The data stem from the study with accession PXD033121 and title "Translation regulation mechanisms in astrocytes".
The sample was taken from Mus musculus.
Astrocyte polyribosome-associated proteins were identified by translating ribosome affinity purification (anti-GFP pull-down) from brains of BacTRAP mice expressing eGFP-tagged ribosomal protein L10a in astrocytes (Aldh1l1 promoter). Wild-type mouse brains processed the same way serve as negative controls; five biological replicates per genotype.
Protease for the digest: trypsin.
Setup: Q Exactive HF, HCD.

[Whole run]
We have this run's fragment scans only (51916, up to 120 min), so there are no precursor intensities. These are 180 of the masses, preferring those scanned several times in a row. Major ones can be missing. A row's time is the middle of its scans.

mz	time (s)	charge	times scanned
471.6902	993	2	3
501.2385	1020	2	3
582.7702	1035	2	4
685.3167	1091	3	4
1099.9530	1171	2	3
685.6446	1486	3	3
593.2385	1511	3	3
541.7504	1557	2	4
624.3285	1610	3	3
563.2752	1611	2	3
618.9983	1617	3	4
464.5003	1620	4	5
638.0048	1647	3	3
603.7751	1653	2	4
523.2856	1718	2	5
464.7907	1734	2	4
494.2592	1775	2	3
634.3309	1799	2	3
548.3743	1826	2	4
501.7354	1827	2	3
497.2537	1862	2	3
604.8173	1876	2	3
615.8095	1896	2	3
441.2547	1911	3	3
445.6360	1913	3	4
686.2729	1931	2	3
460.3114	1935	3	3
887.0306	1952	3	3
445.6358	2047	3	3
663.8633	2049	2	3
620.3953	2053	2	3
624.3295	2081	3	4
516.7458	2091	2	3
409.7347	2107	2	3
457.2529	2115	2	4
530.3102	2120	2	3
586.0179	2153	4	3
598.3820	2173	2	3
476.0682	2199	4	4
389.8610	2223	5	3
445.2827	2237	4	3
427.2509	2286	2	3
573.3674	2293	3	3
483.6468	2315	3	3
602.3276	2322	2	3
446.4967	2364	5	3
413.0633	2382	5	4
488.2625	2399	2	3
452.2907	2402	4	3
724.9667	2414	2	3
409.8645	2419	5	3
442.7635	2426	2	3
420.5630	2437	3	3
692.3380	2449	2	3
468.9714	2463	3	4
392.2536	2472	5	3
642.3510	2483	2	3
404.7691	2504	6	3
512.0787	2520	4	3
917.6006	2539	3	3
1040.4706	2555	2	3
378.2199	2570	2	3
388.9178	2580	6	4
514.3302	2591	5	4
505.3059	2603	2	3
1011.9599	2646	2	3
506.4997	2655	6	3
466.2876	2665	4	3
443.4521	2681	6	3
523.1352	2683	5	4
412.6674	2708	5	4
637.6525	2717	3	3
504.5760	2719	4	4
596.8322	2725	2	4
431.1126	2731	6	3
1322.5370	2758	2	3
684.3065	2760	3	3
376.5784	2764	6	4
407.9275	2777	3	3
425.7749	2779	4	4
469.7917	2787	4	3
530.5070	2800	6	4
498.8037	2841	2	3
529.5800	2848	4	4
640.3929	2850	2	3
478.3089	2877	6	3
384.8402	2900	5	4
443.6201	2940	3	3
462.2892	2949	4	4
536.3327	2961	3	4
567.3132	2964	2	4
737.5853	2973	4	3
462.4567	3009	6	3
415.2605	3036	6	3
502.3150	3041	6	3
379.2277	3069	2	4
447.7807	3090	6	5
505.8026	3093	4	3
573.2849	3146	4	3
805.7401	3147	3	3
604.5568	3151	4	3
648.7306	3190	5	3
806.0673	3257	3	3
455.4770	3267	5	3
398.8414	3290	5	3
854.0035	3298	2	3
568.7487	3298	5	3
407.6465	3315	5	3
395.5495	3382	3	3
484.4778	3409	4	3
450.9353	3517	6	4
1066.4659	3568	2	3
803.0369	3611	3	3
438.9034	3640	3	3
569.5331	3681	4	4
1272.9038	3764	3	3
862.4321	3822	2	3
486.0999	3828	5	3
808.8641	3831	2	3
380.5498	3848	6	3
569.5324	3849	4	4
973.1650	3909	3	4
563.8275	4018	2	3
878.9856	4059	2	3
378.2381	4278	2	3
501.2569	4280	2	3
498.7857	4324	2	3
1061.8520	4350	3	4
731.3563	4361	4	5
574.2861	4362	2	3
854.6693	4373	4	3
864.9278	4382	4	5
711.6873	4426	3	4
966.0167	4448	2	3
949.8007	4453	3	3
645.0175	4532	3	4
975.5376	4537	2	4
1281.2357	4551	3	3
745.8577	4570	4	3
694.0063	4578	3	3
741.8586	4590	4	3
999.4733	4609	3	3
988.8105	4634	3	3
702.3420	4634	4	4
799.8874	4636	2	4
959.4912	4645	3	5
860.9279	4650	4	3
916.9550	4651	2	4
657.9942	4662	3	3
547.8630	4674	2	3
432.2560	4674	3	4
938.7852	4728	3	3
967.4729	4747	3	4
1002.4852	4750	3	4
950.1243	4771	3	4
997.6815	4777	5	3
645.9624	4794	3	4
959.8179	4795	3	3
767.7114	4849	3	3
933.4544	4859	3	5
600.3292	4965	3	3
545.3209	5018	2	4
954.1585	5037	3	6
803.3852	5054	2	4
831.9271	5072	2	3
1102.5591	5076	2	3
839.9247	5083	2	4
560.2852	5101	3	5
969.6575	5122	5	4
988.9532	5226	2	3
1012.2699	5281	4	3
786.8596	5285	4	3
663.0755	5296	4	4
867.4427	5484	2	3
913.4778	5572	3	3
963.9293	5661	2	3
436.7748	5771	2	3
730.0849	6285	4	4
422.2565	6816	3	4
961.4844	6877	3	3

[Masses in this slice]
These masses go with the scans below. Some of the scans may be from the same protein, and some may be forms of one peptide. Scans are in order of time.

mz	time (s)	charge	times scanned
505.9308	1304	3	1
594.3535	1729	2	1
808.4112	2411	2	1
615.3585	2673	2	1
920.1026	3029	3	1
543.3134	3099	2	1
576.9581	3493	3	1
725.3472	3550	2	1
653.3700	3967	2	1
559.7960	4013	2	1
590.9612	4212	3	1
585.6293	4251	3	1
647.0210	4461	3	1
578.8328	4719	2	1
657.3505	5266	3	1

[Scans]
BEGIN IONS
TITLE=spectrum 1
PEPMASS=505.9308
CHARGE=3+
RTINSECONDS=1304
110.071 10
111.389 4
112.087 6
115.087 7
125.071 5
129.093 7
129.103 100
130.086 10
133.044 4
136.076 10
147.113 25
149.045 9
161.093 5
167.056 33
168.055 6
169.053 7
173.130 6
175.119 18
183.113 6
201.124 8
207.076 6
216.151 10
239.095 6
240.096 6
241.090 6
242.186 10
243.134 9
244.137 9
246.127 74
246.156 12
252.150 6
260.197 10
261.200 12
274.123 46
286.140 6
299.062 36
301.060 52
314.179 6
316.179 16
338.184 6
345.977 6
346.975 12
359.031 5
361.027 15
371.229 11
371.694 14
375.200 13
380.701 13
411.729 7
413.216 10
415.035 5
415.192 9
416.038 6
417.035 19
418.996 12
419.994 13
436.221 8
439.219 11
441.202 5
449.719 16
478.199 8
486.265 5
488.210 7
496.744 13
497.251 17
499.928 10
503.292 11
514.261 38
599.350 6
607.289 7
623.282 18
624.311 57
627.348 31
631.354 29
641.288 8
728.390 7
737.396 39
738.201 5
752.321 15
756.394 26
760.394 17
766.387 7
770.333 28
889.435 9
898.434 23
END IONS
Ions assigned:
* 112.09 = imm(R-17)
* 175.12 = y1
* 246.16 = y2
* 252.15 = y4^2
* 314.18 = b5^2
* 316.18 = y6^2
* 371.69 = y7-18^2
* 375.20 = y3
* 380.70 = y7^2
* 415.19 = b3
* 436.22 = y8-18^2
* 486.27 = y4-17
* 499.93 = parent-18^3
* 503.29 = y4
* 514.26 = b4
* 599.35 = a5
* 627.35 = b5
* 631.35 = y6
* 728.39 = a6
* 756.39 = b6
* 760.39 = y7
* 889.44 = y8
Rank 1: REEVLEEGAKEAR
Estimated confidence: 0.99
Also possible: none found
Source protein: Microtubule-associated protein 1A (Map1a, Q9QYR6)

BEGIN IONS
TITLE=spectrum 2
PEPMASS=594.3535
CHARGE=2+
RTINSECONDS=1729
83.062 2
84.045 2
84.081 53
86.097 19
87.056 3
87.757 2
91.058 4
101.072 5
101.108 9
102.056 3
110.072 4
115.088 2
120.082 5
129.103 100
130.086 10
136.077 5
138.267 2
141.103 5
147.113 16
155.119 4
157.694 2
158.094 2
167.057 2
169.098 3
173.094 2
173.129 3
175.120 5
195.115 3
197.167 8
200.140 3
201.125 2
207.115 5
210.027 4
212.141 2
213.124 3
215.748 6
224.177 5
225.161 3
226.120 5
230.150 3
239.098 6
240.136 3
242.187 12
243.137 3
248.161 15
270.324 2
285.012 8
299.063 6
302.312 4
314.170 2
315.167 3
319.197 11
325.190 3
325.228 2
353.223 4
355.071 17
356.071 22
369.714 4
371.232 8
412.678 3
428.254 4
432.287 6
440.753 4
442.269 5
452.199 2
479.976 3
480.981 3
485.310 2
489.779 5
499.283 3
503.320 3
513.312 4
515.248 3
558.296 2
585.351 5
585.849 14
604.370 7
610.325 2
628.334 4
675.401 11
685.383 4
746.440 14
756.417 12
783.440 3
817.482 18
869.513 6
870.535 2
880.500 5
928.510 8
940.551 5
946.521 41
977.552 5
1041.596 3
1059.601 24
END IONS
Ions assigned:
* 84.05 = imm(E-18)
* 84.08 = imm(K-17)
* 86.10 = imm(L/I)
* 101.11 = a1
* 102.06 = imm(E)
* 129.10 = y1-18
* 130.09 = y1-17
* 147.11 = y1
* 173.09 = internal-AT
* 224.18 = b2-18
* 225.16 = b2-17
* 230.15 = y2-18
* 242.19 = b2
* 248.16 = y2
* 314.17 = internal-LEA
* 315.17 = internal-AAAT
* 319.20 = y3
* 353.22 = b3-18
* 369.71 = b8-18^2
* 371.23 = b3
* 432.29 = y4
* 442.27 = b4
* 485.31 = y5-18
* 503.32 = y5
* 513.31 = b5
* 585.35 = parent-18^2
* 585.85 = parent-17^2
* 604.37 = y6
* 675.40 = y7
* 685.38 = b7
* 746.44 = y8
* 756.42 = b8
* 817.48 = y9
* 869.51 = b9
* 928.51 = y10-18
* 940.55 = b10
* 946.52 = y10
* 1041.60 = b11
* 1059.60 = y11
Rank 1: KLEAAATALATK
Estimated confidence: 0.99
Also possible: none found
Source protein: Large ribosomal subunit protein uL4 (Rpl4, Q9D8E6)

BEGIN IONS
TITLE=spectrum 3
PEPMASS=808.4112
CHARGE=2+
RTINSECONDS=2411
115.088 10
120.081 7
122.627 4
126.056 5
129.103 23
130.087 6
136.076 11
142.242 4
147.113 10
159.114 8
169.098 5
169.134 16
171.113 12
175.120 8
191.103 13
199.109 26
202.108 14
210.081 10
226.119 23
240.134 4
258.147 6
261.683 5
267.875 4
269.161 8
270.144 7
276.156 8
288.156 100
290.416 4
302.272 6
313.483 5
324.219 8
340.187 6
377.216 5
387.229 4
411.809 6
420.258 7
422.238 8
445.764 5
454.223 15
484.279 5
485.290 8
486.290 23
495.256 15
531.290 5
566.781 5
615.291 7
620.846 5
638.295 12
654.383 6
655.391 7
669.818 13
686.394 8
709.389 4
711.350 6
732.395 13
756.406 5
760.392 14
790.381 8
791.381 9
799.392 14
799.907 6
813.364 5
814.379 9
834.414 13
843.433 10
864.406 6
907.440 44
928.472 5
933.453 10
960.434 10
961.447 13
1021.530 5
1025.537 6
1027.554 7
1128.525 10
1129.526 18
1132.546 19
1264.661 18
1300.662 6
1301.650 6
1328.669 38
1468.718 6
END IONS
Ions assigned:
* 191.10 = y2
* 269.16 = b3
* 270.14 = y3-18
* 288.16 = y3
* 387.23 = y4
* 422.24 = internal-PQPV
* 454.22 = b9^2
* 484.28 = y5
* 495.26 = b5
* 566.78 = b11^2
* 638.30 = internal-PPAM[+15.9949]PQ
* 709.39 = y7
* 760.39 = b8
* 799.91 = parent-17^2
* 843.43 = b9-64
* 907.44 = b9
* 1132.55 = b11
* 1328.67 = b13
Rank 1: [+26.0157]-GGKPEPPAM[+15.9949]PQPVPTA
Estimated confidence: 0.75
Also possible: none found
Source protein: Small ribosomal subunit protein uS3 (Rps3, P62908), if the peptide is right

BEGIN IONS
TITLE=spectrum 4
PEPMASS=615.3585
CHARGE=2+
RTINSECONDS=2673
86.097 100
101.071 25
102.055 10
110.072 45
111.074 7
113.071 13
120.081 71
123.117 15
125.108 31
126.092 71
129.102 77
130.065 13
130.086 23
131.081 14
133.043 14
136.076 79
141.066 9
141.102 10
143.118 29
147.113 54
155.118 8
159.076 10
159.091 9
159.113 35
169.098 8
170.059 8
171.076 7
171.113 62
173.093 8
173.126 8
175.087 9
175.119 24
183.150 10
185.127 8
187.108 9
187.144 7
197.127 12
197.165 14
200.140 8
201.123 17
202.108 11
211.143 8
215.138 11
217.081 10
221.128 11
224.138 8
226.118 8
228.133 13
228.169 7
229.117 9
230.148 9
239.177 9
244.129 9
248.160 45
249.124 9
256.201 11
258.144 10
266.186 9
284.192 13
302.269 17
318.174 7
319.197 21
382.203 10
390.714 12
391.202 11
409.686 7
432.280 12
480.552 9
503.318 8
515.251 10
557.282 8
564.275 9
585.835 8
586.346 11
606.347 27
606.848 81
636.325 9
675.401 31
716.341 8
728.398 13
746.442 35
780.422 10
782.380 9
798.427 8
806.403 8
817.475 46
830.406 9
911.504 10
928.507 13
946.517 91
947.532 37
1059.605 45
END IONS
Against scan 2, this peptide measures about 42.01 Da heavier. The peaks in common include that scan's y3, y4, y5, y7, y8, y9, y10 and y11. Shifted by that mass: scan 2's b2 to 284.19, b8 to 798.43, b9 to 911.50.
Ions assigned:
* 86.10 = imm(L/I)
* 102.06 = imm(E)
* 129.10 = y1-18
* 130.09 = y1-17
* 143.12 = a1
* 147.11 = y1
* 171.11 = b1
* 173.09 = internal-AT
* 185.13 = internal-AL
* 226.12 = internal-AAT-18
* 230.15 = y2-18
* 244.13 = internal-AAT
* 248.16 = y2
* 256.20 = a2
* 266.19 = b2-18
* 284.19 = b2
* 319.20 = y3
* 390.71 = b8-18^2
* 391.20 = b8-17^2
* 432.28 = y4
* 503.32 = y5
* 586.35 = y6-18
* 606.35 = parent-18^2
* 606.85 = parent-17^2
* 675.40 = y7
* 746.44 = y8
* 780.42 = b8-18
* 798.43 = b8
* 817.48 = y9
* 911.50 = b9
* 928.51 = y10-18
* 946.52 = y10
* 1059.61 = y11
Rank 1: [+42.0106]-KLEAAATALATK
Estimated confidence: 0.90
Also possible: none found
Source protein: Large ribosomal subunit protein uL4 (Rpl4, Q9D8E6)

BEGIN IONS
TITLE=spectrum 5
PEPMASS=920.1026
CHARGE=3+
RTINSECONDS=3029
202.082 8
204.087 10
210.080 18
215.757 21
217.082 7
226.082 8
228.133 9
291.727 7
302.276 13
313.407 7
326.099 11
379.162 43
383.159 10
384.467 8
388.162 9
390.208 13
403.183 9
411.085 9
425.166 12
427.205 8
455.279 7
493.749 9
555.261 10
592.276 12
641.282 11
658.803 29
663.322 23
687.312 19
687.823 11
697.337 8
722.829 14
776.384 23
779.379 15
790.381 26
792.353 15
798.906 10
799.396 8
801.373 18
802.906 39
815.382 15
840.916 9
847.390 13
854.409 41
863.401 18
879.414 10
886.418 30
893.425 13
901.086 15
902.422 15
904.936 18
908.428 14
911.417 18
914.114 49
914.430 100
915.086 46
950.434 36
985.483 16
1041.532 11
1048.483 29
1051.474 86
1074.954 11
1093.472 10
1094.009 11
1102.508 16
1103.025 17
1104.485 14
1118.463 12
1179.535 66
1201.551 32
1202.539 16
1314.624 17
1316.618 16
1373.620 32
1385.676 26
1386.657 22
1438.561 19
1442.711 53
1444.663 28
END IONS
Ions assigned:
* 217.08 = internal-SE
* 390.21 = y4
* 427.21 = b3
* 555.26 = b4
* 592.28 = b10-18^2
* 658.80 = y12^2
* 663.32 = y6
* 687.31 = y13^2
* 722.83 = y14^2
* 779.38 = y15^2
* 790.38 = b14^2
* 792.35 = y7
* 815.38 = b6
* 854.41 = b15^2
* 863.40 = y8
* 886.42 = b7
* 904.94 = b16^2
* 914.11 = parent-18^3
* 914.43 = parent-17^3
* 950.43 = y9
* 985.48 = b8
* 1048.48 = b19^2
* 1051.47 = y10
* 1094.01 = y21-17^2
* 1102.51 = y21^2
* 1179.54 = y11
* 1201.55 = b10
* 1314.62 = b11
* 1316.62 = y12
* 1373.62 = y13
* 1385.68 = b12
* 1442.71 = b13
* 1444.66 = y14
Rank 1: [+42.0106]-NNRQPYAVSELAGHQTSAESWGTGR
Estimated confidence: 0.55
Also possible: none found
Source protein: Large ribosomal subunit protein uL4 (Rpl4, Q9D8E6), if the peptide is right

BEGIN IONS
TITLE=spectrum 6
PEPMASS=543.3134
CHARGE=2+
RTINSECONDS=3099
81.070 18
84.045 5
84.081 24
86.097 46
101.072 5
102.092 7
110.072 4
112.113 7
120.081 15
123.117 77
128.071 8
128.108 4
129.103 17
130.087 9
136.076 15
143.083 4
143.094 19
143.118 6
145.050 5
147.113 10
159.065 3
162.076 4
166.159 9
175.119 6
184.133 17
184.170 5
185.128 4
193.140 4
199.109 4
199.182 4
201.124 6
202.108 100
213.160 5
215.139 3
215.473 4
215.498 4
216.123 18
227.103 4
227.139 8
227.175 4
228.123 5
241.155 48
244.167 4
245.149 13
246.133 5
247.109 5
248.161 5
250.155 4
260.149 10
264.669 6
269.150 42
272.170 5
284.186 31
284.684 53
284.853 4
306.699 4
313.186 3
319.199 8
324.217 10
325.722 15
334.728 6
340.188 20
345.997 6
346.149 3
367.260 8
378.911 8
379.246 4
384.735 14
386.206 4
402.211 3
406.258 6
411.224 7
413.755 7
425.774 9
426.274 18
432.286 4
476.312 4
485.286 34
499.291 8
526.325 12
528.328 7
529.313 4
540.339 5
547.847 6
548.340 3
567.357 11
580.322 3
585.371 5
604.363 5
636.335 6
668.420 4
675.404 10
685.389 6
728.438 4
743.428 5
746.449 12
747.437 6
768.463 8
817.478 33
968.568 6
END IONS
Compared with scan 2, this peptide measures about 102.08 Da lighter. Shared peaks include scan 2's y1, y2, y3, y4, y6, y7, y8 and y9. Moved by the same mass: that scan's b3 to 269.15 (b2 here), b4 to 340.19 (b3 here), b5 to 411.22 (b4 here).
Ions assigned:
* 84.05 = imm(E-18)
* 84.08 = imm(K-17)
* 86.10 = imm(L/I)
* 112.11 = a1
* 129.10 = y1-18
* 130.09 = y1-17
* 147.11 = y1
* 241.16 = a2
* 248.16 = y2
* 269.15 = b2
* 319.20 = y3
* 340.19 = b3
* 411.22 = b4
* 432.29 = y4
* 604.36 = y6
* 636.34 = b7-18
* 675.40 = y7
* 728.44 = y8-18
* 746.45 = y8
* 817.48 = y9
Rank 1: [+26.0157]-LEAAATALATK
Estimated confidence: 0.85
Also possible: none found
Source protein: Large ribosomal subunit protein uL4 (Rpl4, Q9D8E6)

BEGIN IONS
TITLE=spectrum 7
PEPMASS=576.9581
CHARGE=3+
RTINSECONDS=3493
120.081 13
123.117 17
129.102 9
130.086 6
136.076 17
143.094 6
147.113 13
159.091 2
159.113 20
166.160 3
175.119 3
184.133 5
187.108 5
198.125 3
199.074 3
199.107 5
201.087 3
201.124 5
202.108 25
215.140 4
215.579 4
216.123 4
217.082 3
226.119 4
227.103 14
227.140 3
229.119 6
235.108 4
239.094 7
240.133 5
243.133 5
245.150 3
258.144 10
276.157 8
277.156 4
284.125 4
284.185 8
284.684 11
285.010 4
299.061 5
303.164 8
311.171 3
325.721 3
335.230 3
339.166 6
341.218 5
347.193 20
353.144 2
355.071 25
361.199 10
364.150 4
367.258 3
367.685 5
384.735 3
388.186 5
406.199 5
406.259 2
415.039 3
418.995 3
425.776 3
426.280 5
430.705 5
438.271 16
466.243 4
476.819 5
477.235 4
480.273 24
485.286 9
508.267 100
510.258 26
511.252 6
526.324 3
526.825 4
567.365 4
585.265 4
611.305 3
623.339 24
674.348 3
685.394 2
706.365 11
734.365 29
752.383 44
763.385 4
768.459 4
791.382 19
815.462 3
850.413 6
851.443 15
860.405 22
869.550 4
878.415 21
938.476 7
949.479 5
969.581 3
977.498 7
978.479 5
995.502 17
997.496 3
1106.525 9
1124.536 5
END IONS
Ions assigned:
* 120.08 = imm(F)
* 129.10 = y1-18
* 130.09 = y1-17
* 136.08 = imm(Y)
* 147.11 = y1
* 159.11 = internal-SV-28
* 187.11 = internal-SV
* 199.11 = internal-PE-28
* 201.09 = internal-AE
* 201.12 = internal-VE-28
* 215.14 = internal-EL-28
* 227.10 = internal-PE
* 229.12 = internal-VE
* 235.11 = internal-YA
* 243.13 = internal-EL
* 258.14 = y2-18
* 276.16 = y2
* 277.16 = internal-LY
* 284.13 = internal-PEG
* 303.16 = b5^2
* 347.19 = y3
* 361.20 = b3
* 364.15 = internal-YAE
* 367.69 = b6^2
* 388.19 = internal-ELY-18
* 406.20 = internal-ELY
* 430.71 = b8-18^2
* 477.24 = internal-ELYA
* 480.27 = a4
* 508.27 = b4
* 510.26 = y4
* 611.31 = y11^2
* 623.34 = y5
* 706.37 = a6
* 734.37 = b6
* 752.38 = y6
* 763.39 = a7
* 791.38 = b7
* 851.44 = y7
* 860.41 = b8-18
* 878.42 = b8
* 938.48 = y8
* 977.50 = b9
* 978.48 = y9-17
* 995.50 = y9
* 1106.53 = b10
* 1124.54 = y10
Rank 1: RFGFPEGSVELYAEK
Estimated confidence: 0.99
Also possible: none found
Source protein: Small ribosomal subunit protein uS3 (Rps3, P62908)

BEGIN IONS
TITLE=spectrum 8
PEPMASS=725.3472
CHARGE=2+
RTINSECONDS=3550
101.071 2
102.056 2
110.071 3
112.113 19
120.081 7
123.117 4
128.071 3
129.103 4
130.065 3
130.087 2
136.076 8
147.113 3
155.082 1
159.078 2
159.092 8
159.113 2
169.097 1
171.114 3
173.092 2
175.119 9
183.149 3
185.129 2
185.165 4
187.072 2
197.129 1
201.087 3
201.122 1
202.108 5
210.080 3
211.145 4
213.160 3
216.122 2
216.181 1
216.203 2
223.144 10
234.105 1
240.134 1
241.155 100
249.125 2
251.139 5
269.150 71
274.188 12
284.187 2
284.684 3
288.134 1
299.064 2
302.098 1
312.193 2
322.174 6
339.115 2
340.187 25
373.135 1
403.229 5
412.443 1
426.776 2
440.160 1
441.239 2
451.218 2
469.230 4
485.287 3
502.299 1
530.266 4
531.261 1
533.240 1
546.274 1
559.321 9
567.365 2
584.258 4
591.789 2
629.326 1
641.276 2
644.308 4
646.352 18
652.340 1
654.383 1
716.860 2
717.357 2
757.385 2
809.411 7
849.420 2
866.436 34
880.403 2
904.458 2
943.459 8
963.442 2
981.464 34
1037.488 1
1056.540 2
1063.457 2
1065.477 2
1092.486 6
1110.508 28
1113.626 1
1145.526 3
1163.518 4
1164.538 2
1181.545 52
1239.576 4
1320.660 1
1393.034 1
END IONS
Ions assigned:
* 102.06 = imm(E)
* 128.07 = a1
* 136.08 = imm(Y)
* 173.09 = internal-AE-28
* 175.12 = y1
* 185.13 = internal-LA
* 201.09 = internal-AE
* 241.16 = a2
* 251.14 = b2-18
* 269.15 = b2
* 274.19 = y2
* 302.10 = internal-EDG
* 312.19 = a3
* 322.17 = b3-18
* 340.19 = b3
* 373.14 = internal-AEDG
* 403.23 = y3
* 451.22 = b4-18
* 469.23 = b4
* 502.30 = y4
* 559.32 = y5
* 584.26 = b5
* 629.33 = y6-17
* 641.28 = b6
* 646.35 = y6
* 809.41 = y7
* 866.44 = y8
* 981.46 = y9
* 1110.51 = y10
* 1181.55 = y11
Rank 1: [+26.0157]-ELAEDGYSGVEVR
Estimated confidence: 0.80
Also possible: none found
Source protein: Small ribosomal subunit protein uS3 (Rps3, P62908), if the peptide is right

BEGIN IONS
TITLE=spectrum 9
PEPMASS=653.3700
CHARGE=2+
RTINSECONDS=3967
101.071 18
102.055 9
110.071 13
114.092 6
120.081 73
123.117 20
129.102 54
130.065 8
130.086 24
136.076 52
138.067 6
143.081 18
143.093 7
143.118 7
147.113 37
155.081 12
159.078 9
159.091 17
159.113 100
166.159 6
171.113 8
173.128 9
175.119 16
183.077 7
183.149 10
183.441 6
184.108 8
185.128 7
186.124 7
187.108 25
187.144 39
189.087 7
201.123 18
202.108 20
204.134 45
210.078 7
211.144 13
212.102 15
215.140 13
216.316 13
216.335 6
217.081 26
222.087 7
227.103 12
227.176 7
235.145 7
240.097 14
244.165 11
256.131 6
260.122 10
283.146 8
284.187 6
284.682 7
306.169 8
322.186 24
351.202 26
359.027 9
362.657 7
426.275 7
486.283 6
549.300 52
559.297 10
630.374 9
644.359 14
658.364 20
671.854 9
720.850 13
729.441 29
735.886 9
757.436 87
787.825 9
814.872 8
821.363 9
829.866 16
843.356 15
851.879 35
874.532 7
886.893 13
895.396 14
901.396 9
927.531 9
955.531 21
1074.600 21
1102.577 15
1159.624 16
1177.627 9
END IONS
Ions assigned:
* 120.08 = imm(F)
* 129.10 = y1-18
* 130.09 = y1-17
* 147.11 = y1
* 186.12 = y2-18
* 187.11 = y2-17
* 204.13 = y2
* 351.20 = y3
* 549.30 = y5
* 559.30 = b4
* 630.37 = a5
* 644.36 = parent-18^2
* 658.36 = b5
* 729.44 = y7-18
* 757.44 = b6
* 955.53 = b8
* 1159.62 = b10
Rank 1: [+42.0106]-RFVNVVPTFGK
Estimated confidence: 0.60
Also possible: none found
Source protein: Ubiquitin-like FUBI-ribosomal protein eS30 fusion protein (Fau, P62862), if the peptide is right

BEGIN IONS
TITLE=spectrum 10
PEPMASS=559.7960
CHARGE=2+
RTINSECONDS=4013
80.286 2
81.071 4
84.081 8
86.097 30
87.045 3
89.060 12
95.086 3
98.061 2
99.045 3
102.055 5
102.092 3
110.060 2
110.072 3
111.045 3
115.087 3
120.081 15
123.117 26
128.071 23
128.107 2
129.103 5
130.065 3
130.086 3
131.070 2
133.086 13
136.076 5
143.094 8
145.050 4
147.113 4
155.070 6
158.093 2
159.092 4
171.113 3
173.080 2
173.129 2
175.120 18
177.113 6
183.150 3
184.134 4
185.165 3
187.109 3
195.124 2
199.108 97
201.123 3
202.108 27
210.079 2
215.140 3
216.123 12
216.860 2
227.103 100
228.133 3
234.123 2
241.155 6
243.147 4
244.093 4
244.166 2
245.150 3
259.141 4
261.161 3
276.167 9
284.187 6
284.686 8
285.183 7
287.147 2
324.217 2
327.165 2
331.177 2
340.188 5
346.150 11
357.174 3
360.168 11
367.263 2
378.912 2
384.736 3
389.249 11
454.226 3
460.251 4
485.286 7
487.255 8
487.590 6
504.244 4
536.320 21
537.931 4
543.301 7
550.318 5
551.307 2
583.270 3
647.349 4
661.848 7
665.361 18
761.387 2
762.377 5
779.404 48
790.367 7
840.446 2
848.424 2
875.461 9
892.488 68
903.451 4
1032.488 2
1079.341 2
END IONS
Ions assigned:
* 86.10 = imm(L/I)
* 98.06 = b1
* 102.06 = imm(E)
* 120.08 = imm(F)
* 158.09 = y1-17
* 175.12 = y1
* 199.11 = a2
* 215.14 = internal-LT
* 227.10 = b2
* 228.13 = internal-LN
* 244.09 = internal-NE
* 259.14 = y2-17
* 261.16 = internal-FL
* 276.17 = y2
* 340.19 = b3
* 357.17 = internal-ELN
* 389.25 = y3
* 454.23 = b4
* 504.24 = internal-LNEF
* 536.32 = y4
* 583.27 = b5
* 647.35 = y5-18
* 665.36 = y5
* 761.39 = y6-18
* 762.38 = y6-17
* 779.40 = y6
* 875.46 = y7-17
* 892.49 = y7
Rank 1: [+26.0157]-AELNEFLTR
Estimated confidence: 0.85
Also possible: none found
Source protein: Small ribosomal subunit protein uS3 (Rps3, P62908)

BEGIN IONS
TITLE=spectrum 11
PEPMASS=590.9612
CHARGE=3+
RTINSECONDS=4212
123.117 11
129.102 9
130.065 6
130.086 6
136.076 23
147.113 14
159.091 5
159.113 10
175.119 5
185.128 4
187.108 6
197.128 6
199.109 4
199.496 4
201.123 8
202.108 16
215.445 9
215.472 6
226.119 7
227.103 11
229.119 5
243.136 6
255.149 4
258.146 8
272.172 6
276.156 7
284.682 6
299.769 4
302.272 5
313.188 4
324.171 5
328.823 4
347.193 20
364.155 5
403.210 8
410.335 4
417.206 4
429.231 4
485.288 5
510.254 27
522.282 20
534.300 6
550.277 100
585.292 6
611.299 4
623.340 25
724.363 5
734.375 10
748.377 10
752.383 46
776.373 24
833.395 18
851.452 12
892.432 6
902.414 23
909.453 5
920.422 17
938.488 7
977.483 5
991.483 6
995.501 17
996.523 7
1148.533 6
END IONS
Compared with scan 7, the neutral mass is about 42.01 Da heavier. The peaks in common include scan 7's y3, y4, y5, y6, y7, y8, y9 and y11^2. Moved by the same mass, divided by the ion's charge: that scan's b3 to 403.21, b4 to 550.28, b5^2 to 324.17, b6 to 776.37, b7 to 833.40.
Ions assigned:
* 129.10 = y1-18
* 130.09 = y1-17
* 136.08 = imm(Y)
* 147.11 = y1
* 159.11 = internal-SV-28
* 187.11 = internal-SV
* 199.11 = internal-PE-28
* 201.12 = internal-VE-28
* 202.11 = b3^2
* 227.10 = internal-PE
* 229.12 = internal-VE
* 243.14 = internal-EL
* 258.15 = y2-18
* 276.16 = y2
* 324.17 = b5^2
* 347.19 = y3
* 403.21 = b3
* 417.21 = b7^2
* 510.25 = y4
* 522.28 = a4
* 550.28 = b4
* 585.29 = parent-17^3
* 611.30 = y11^2
* 623.34 = y5
* 734.38 = y6-18
* 748.38 = b13^2
* 752.38 = y6
* 776.37 = b6
* 833.40 = b7
* 851.45 = y7
* 892.43 = a8
* 902.41 = b8-18
* 920.42 = b8
* 938.49 = y8
* 977.48 = y9-18
* 995.50 = y9
* 1148.53 = b10
Rank 1: [+42.0106]-RFGFPEGSVELYAEK
Estimated confidence: 0.85
Also possible: none found
Source protein: Small ribosomal subunit protein uS3 (Rps3, P62908)

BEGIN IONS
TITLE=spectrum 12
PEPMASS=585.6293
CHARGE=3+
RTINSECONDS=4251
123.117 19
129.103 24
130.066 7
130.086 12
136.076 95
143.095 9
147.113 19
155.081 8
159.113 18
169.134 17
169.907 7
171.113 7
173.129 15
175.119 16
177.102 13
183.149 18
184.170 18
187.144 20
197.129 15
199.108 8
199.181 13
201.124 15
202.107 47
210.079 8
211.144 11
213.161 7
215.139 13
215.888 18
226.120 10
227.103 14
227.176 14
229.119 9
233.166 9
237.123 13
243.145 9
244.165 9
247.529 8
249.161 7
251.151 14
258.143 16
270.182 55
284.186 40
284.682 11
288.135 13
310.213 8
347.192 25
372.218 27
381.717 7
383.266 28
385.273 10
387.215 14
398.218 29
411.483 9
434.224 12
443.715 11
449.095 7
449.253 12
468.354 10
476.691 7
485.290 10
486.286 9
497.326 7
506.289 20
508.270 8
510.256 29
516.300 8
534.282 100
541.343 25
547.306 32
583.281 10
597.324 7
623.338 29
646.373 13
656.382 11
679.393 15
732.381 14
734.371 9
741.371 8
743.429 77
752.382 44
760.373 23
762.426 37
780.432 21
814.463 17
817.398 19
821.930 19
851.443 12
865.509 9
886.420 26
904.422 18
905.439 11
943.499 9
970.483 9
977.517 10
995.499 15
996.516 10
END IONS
Against scan 7, this peptide measures about 26.01 Da heavier. The peaks in common include that scan's y1, y3, y4, y5, y6, y7 and y9. Moved by the same mass: scan 7's b3 to 387.22, b4 to 534.28, b6 to 760.37, b7 to 817.40, b8 to 904.42.
Ions assigned:
* 129.10 = y1-18
* 130.07 = y2-17^2
* 130.09 = y1-17
* 136.08 = imm(Y)
* 147.11 = y1
* 258.14 = y2-18
* 347.19 = y3
* 387.22 = b3
* 443.72 = b8-18^2
* 506.29 = a4
* 510.26 = y4
* 534.28 = b4
* 623.34 = y5
* 732.38 = a6
* 734.37 = y6-18
* 752.38 = y6
* 760.37 = b6
* 817.40 = b7
* 851.44 = y7
* 886.42 = b8-18
* 904.42 = b8
* 995.50 = y9
Rank 1: [+26.0157]-RFGFPEGSVELYAEK
Estimated confidence: 0.80
Also possible: none found
Source protein: Small ribosomal subunit protein uS3 (Rps3, P62908), if the peptide is right

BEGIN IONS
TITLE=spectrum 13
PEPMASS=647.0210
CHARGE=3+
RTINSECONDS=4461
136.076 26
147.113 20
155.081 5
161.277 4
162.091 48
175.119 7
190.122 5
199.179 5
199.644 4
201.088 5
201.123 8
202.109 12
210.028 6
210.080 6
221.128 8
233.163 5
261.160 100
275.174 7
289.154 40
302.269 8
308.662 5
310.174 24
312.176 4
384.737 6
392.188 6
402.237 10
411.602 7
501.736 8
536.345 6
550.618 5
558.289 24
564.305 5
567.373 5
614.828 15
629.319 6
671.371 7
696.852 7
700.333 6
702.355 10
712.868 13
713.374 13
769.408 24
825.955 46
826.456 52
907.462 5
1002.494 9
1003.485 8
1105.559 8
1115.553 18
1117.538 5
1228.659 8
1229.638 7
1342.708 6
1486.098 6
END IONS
Ions assigned:
* 136.08 = imm(Y)
* 147.11 = y1
* 155.08 = internal-PG
* 261.16 = a2
* 289.15 = b2
* 310.17 = y2
* 402.24 = b3
* 536.35 = y4
* 702.36 = b11^2
* 712.87 = y11^2
* 713.37 = y11^2 isotope
* 769.41 = y12^2
* 825.96 = y13^2
* 826.46 = y13^2 isotope
* 1105.56 = y9
Rank 1: [+26.0157]-VYLLYRPGHYDILYK
Estimated confidence: 0.70
Also possible: none found
Source protein: Ubiquitin thioesterase OTUB1 (Otub1, Q7TQI3), if the peptide is right

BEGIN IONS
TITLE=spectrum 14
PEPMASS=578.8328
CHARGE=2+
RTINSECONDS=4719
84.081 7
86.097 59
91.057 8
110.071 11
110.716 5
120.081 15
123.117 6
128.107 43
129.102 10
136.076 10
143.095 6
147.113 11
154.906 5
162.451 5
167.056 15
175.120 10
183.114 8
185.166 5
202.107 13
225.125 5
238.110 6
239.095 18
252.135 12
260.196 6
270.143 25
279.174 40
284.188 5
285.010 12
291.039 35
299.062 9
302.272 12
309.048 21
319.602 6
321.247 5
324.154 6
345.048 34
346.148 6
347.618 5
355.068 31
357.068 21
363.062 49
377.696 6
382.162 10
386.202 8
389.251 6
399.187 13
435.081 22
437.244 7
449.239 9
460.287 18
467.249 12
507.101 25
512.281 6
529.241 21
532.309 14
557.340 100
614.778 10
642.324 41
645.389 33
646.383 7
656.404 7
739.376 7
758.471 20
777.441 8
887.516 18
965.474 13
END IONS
Ions assigned:
* 84.08 = imm(K-17)
* 86.10 = imm(L/I)
* 128.11 = a1
* 129.10 = y1-18
* 147.11 = y1
* 252.14 = b2-18
* 260.20 = y2
* 270.14 = b2
* 382.16 = b3-17
* 386.20 = internal-LSNA
* 399.19 = b3
* 512.28 = b4
* 532.31 = y5
* 645.39 = y6
* 758.47 = y7
* 887.52 = y8
Rank 1: [+42.0106]-INEILSNALK
Estimated confidence: 0.85
Also possible: none found
Source protein: Heterogeneous nuclear ribonucleoprotein M (Hnrnpm, Q9D0E1)

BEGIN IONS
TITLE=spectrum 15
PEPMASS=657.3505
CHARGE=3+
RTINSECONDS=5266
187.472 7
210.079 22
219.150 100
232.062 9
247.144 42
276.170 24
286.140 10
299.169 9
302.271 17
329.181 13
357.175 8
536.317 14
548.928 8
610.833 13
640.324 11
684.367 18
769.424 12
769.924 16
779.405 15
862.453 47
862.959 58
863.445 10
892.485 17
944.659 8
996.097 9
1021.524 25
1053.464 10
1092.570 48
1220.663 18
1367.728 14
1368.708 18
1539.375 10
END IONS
Compared with scan 10, this peptide measures about 851.45 Da heavier. The peaks in common include that scan's y2, y4, y6 and y7.
Ions assigned:
* 219.15 = a2
* 247.14 = b2
* 276.17 = y2
* 286.14 = internal-VAD
* 329.18 = internal-KAE
* 357.18 = internal-ELN
* 536.32 = y4
* 610.83 = y10^2
* 684.37 = y11^2
* 769.42 = y13^2
* 769.92 = y13^2 isotope
* 779.41 = y6
* 862.45 = y15^2
* 862.96 = y15^2 isotope
* 892.49 = y7
* 1021.52 = y8
* 1092.57 = y9
* 1220.66 = y10
* 1367.73 = y11
Rank 1: FVADGIFKAELNEFLTR
Estimated confidence: 0.99
Also possible: none found
Source protein: Small ribosomal subunit protein uS3 (Rps3, P62908)

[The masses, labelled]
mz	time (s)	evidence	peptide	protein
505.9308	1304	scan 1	REEVLEEGAKEAR	Map1a
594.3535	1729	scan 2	KLEAAATALATK	Rpl4
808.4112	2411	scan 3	[+26.0157]-GGKPEPPAM[+15.9949]PQPVPTA (uncertain)	Rps3, if the peptide is right
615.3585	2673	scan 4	[+42.0106]-KLEAAATALATK	Rpl4
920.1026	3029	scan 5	[+42.0106]-NNRQPYAVSELAGHQTSAESWGTGR (uncertain)	Rpl4, if the peptide is right
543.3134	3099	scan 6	[+26.0157]-LEAAATALATK	Rpl4
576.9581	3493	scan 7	RFGFPEGSVELYAEK	Rps3
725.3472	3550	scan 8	[+26.0157]-ELAEDGYSGVEVR (uncertain)	Rps3, if the peptide is right
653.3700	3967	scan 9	[+42.0106]-RFVNVVPTFGK (uncertain)	Fau, if the peptide is right
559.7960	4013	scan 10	[+26.0157]-AELNEFLTR	Rps3
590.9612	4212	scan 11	[+42.0106]-RFGFPEGSVELYAEK	Rps3
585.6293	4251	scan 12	[+26.0157]-RFGFPEGSVELYAEK (uncertain)	Rps3, if the peptide is right
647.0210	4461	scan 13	[+26.0157]-VYLLYRPGHYDILYK (uncertain)	Otub1, if the peptide is right
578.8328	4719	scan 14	[+42.0106]-INEILSNALK	Hnrnpm
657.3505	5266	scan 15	FVADGIFKAELNEFLTR	Rps3

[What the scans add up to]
- Scans 2, 4 and 6: 2 peptides of Large ribosomal subunit protein uL4 (Rpl4, Q9D8E6). These scans cover residues 353-364 of its 419 residues. Scan 5 may belong here too.
- Scans 7, 10, 11 and 15: 3 peptides of Small ribosomal subunit protein uS3 (Rps3, P62908). These scans cover residues 11-27 and 76-90 of its 243 residues. Scans 3, 8 and 12 may belong here too.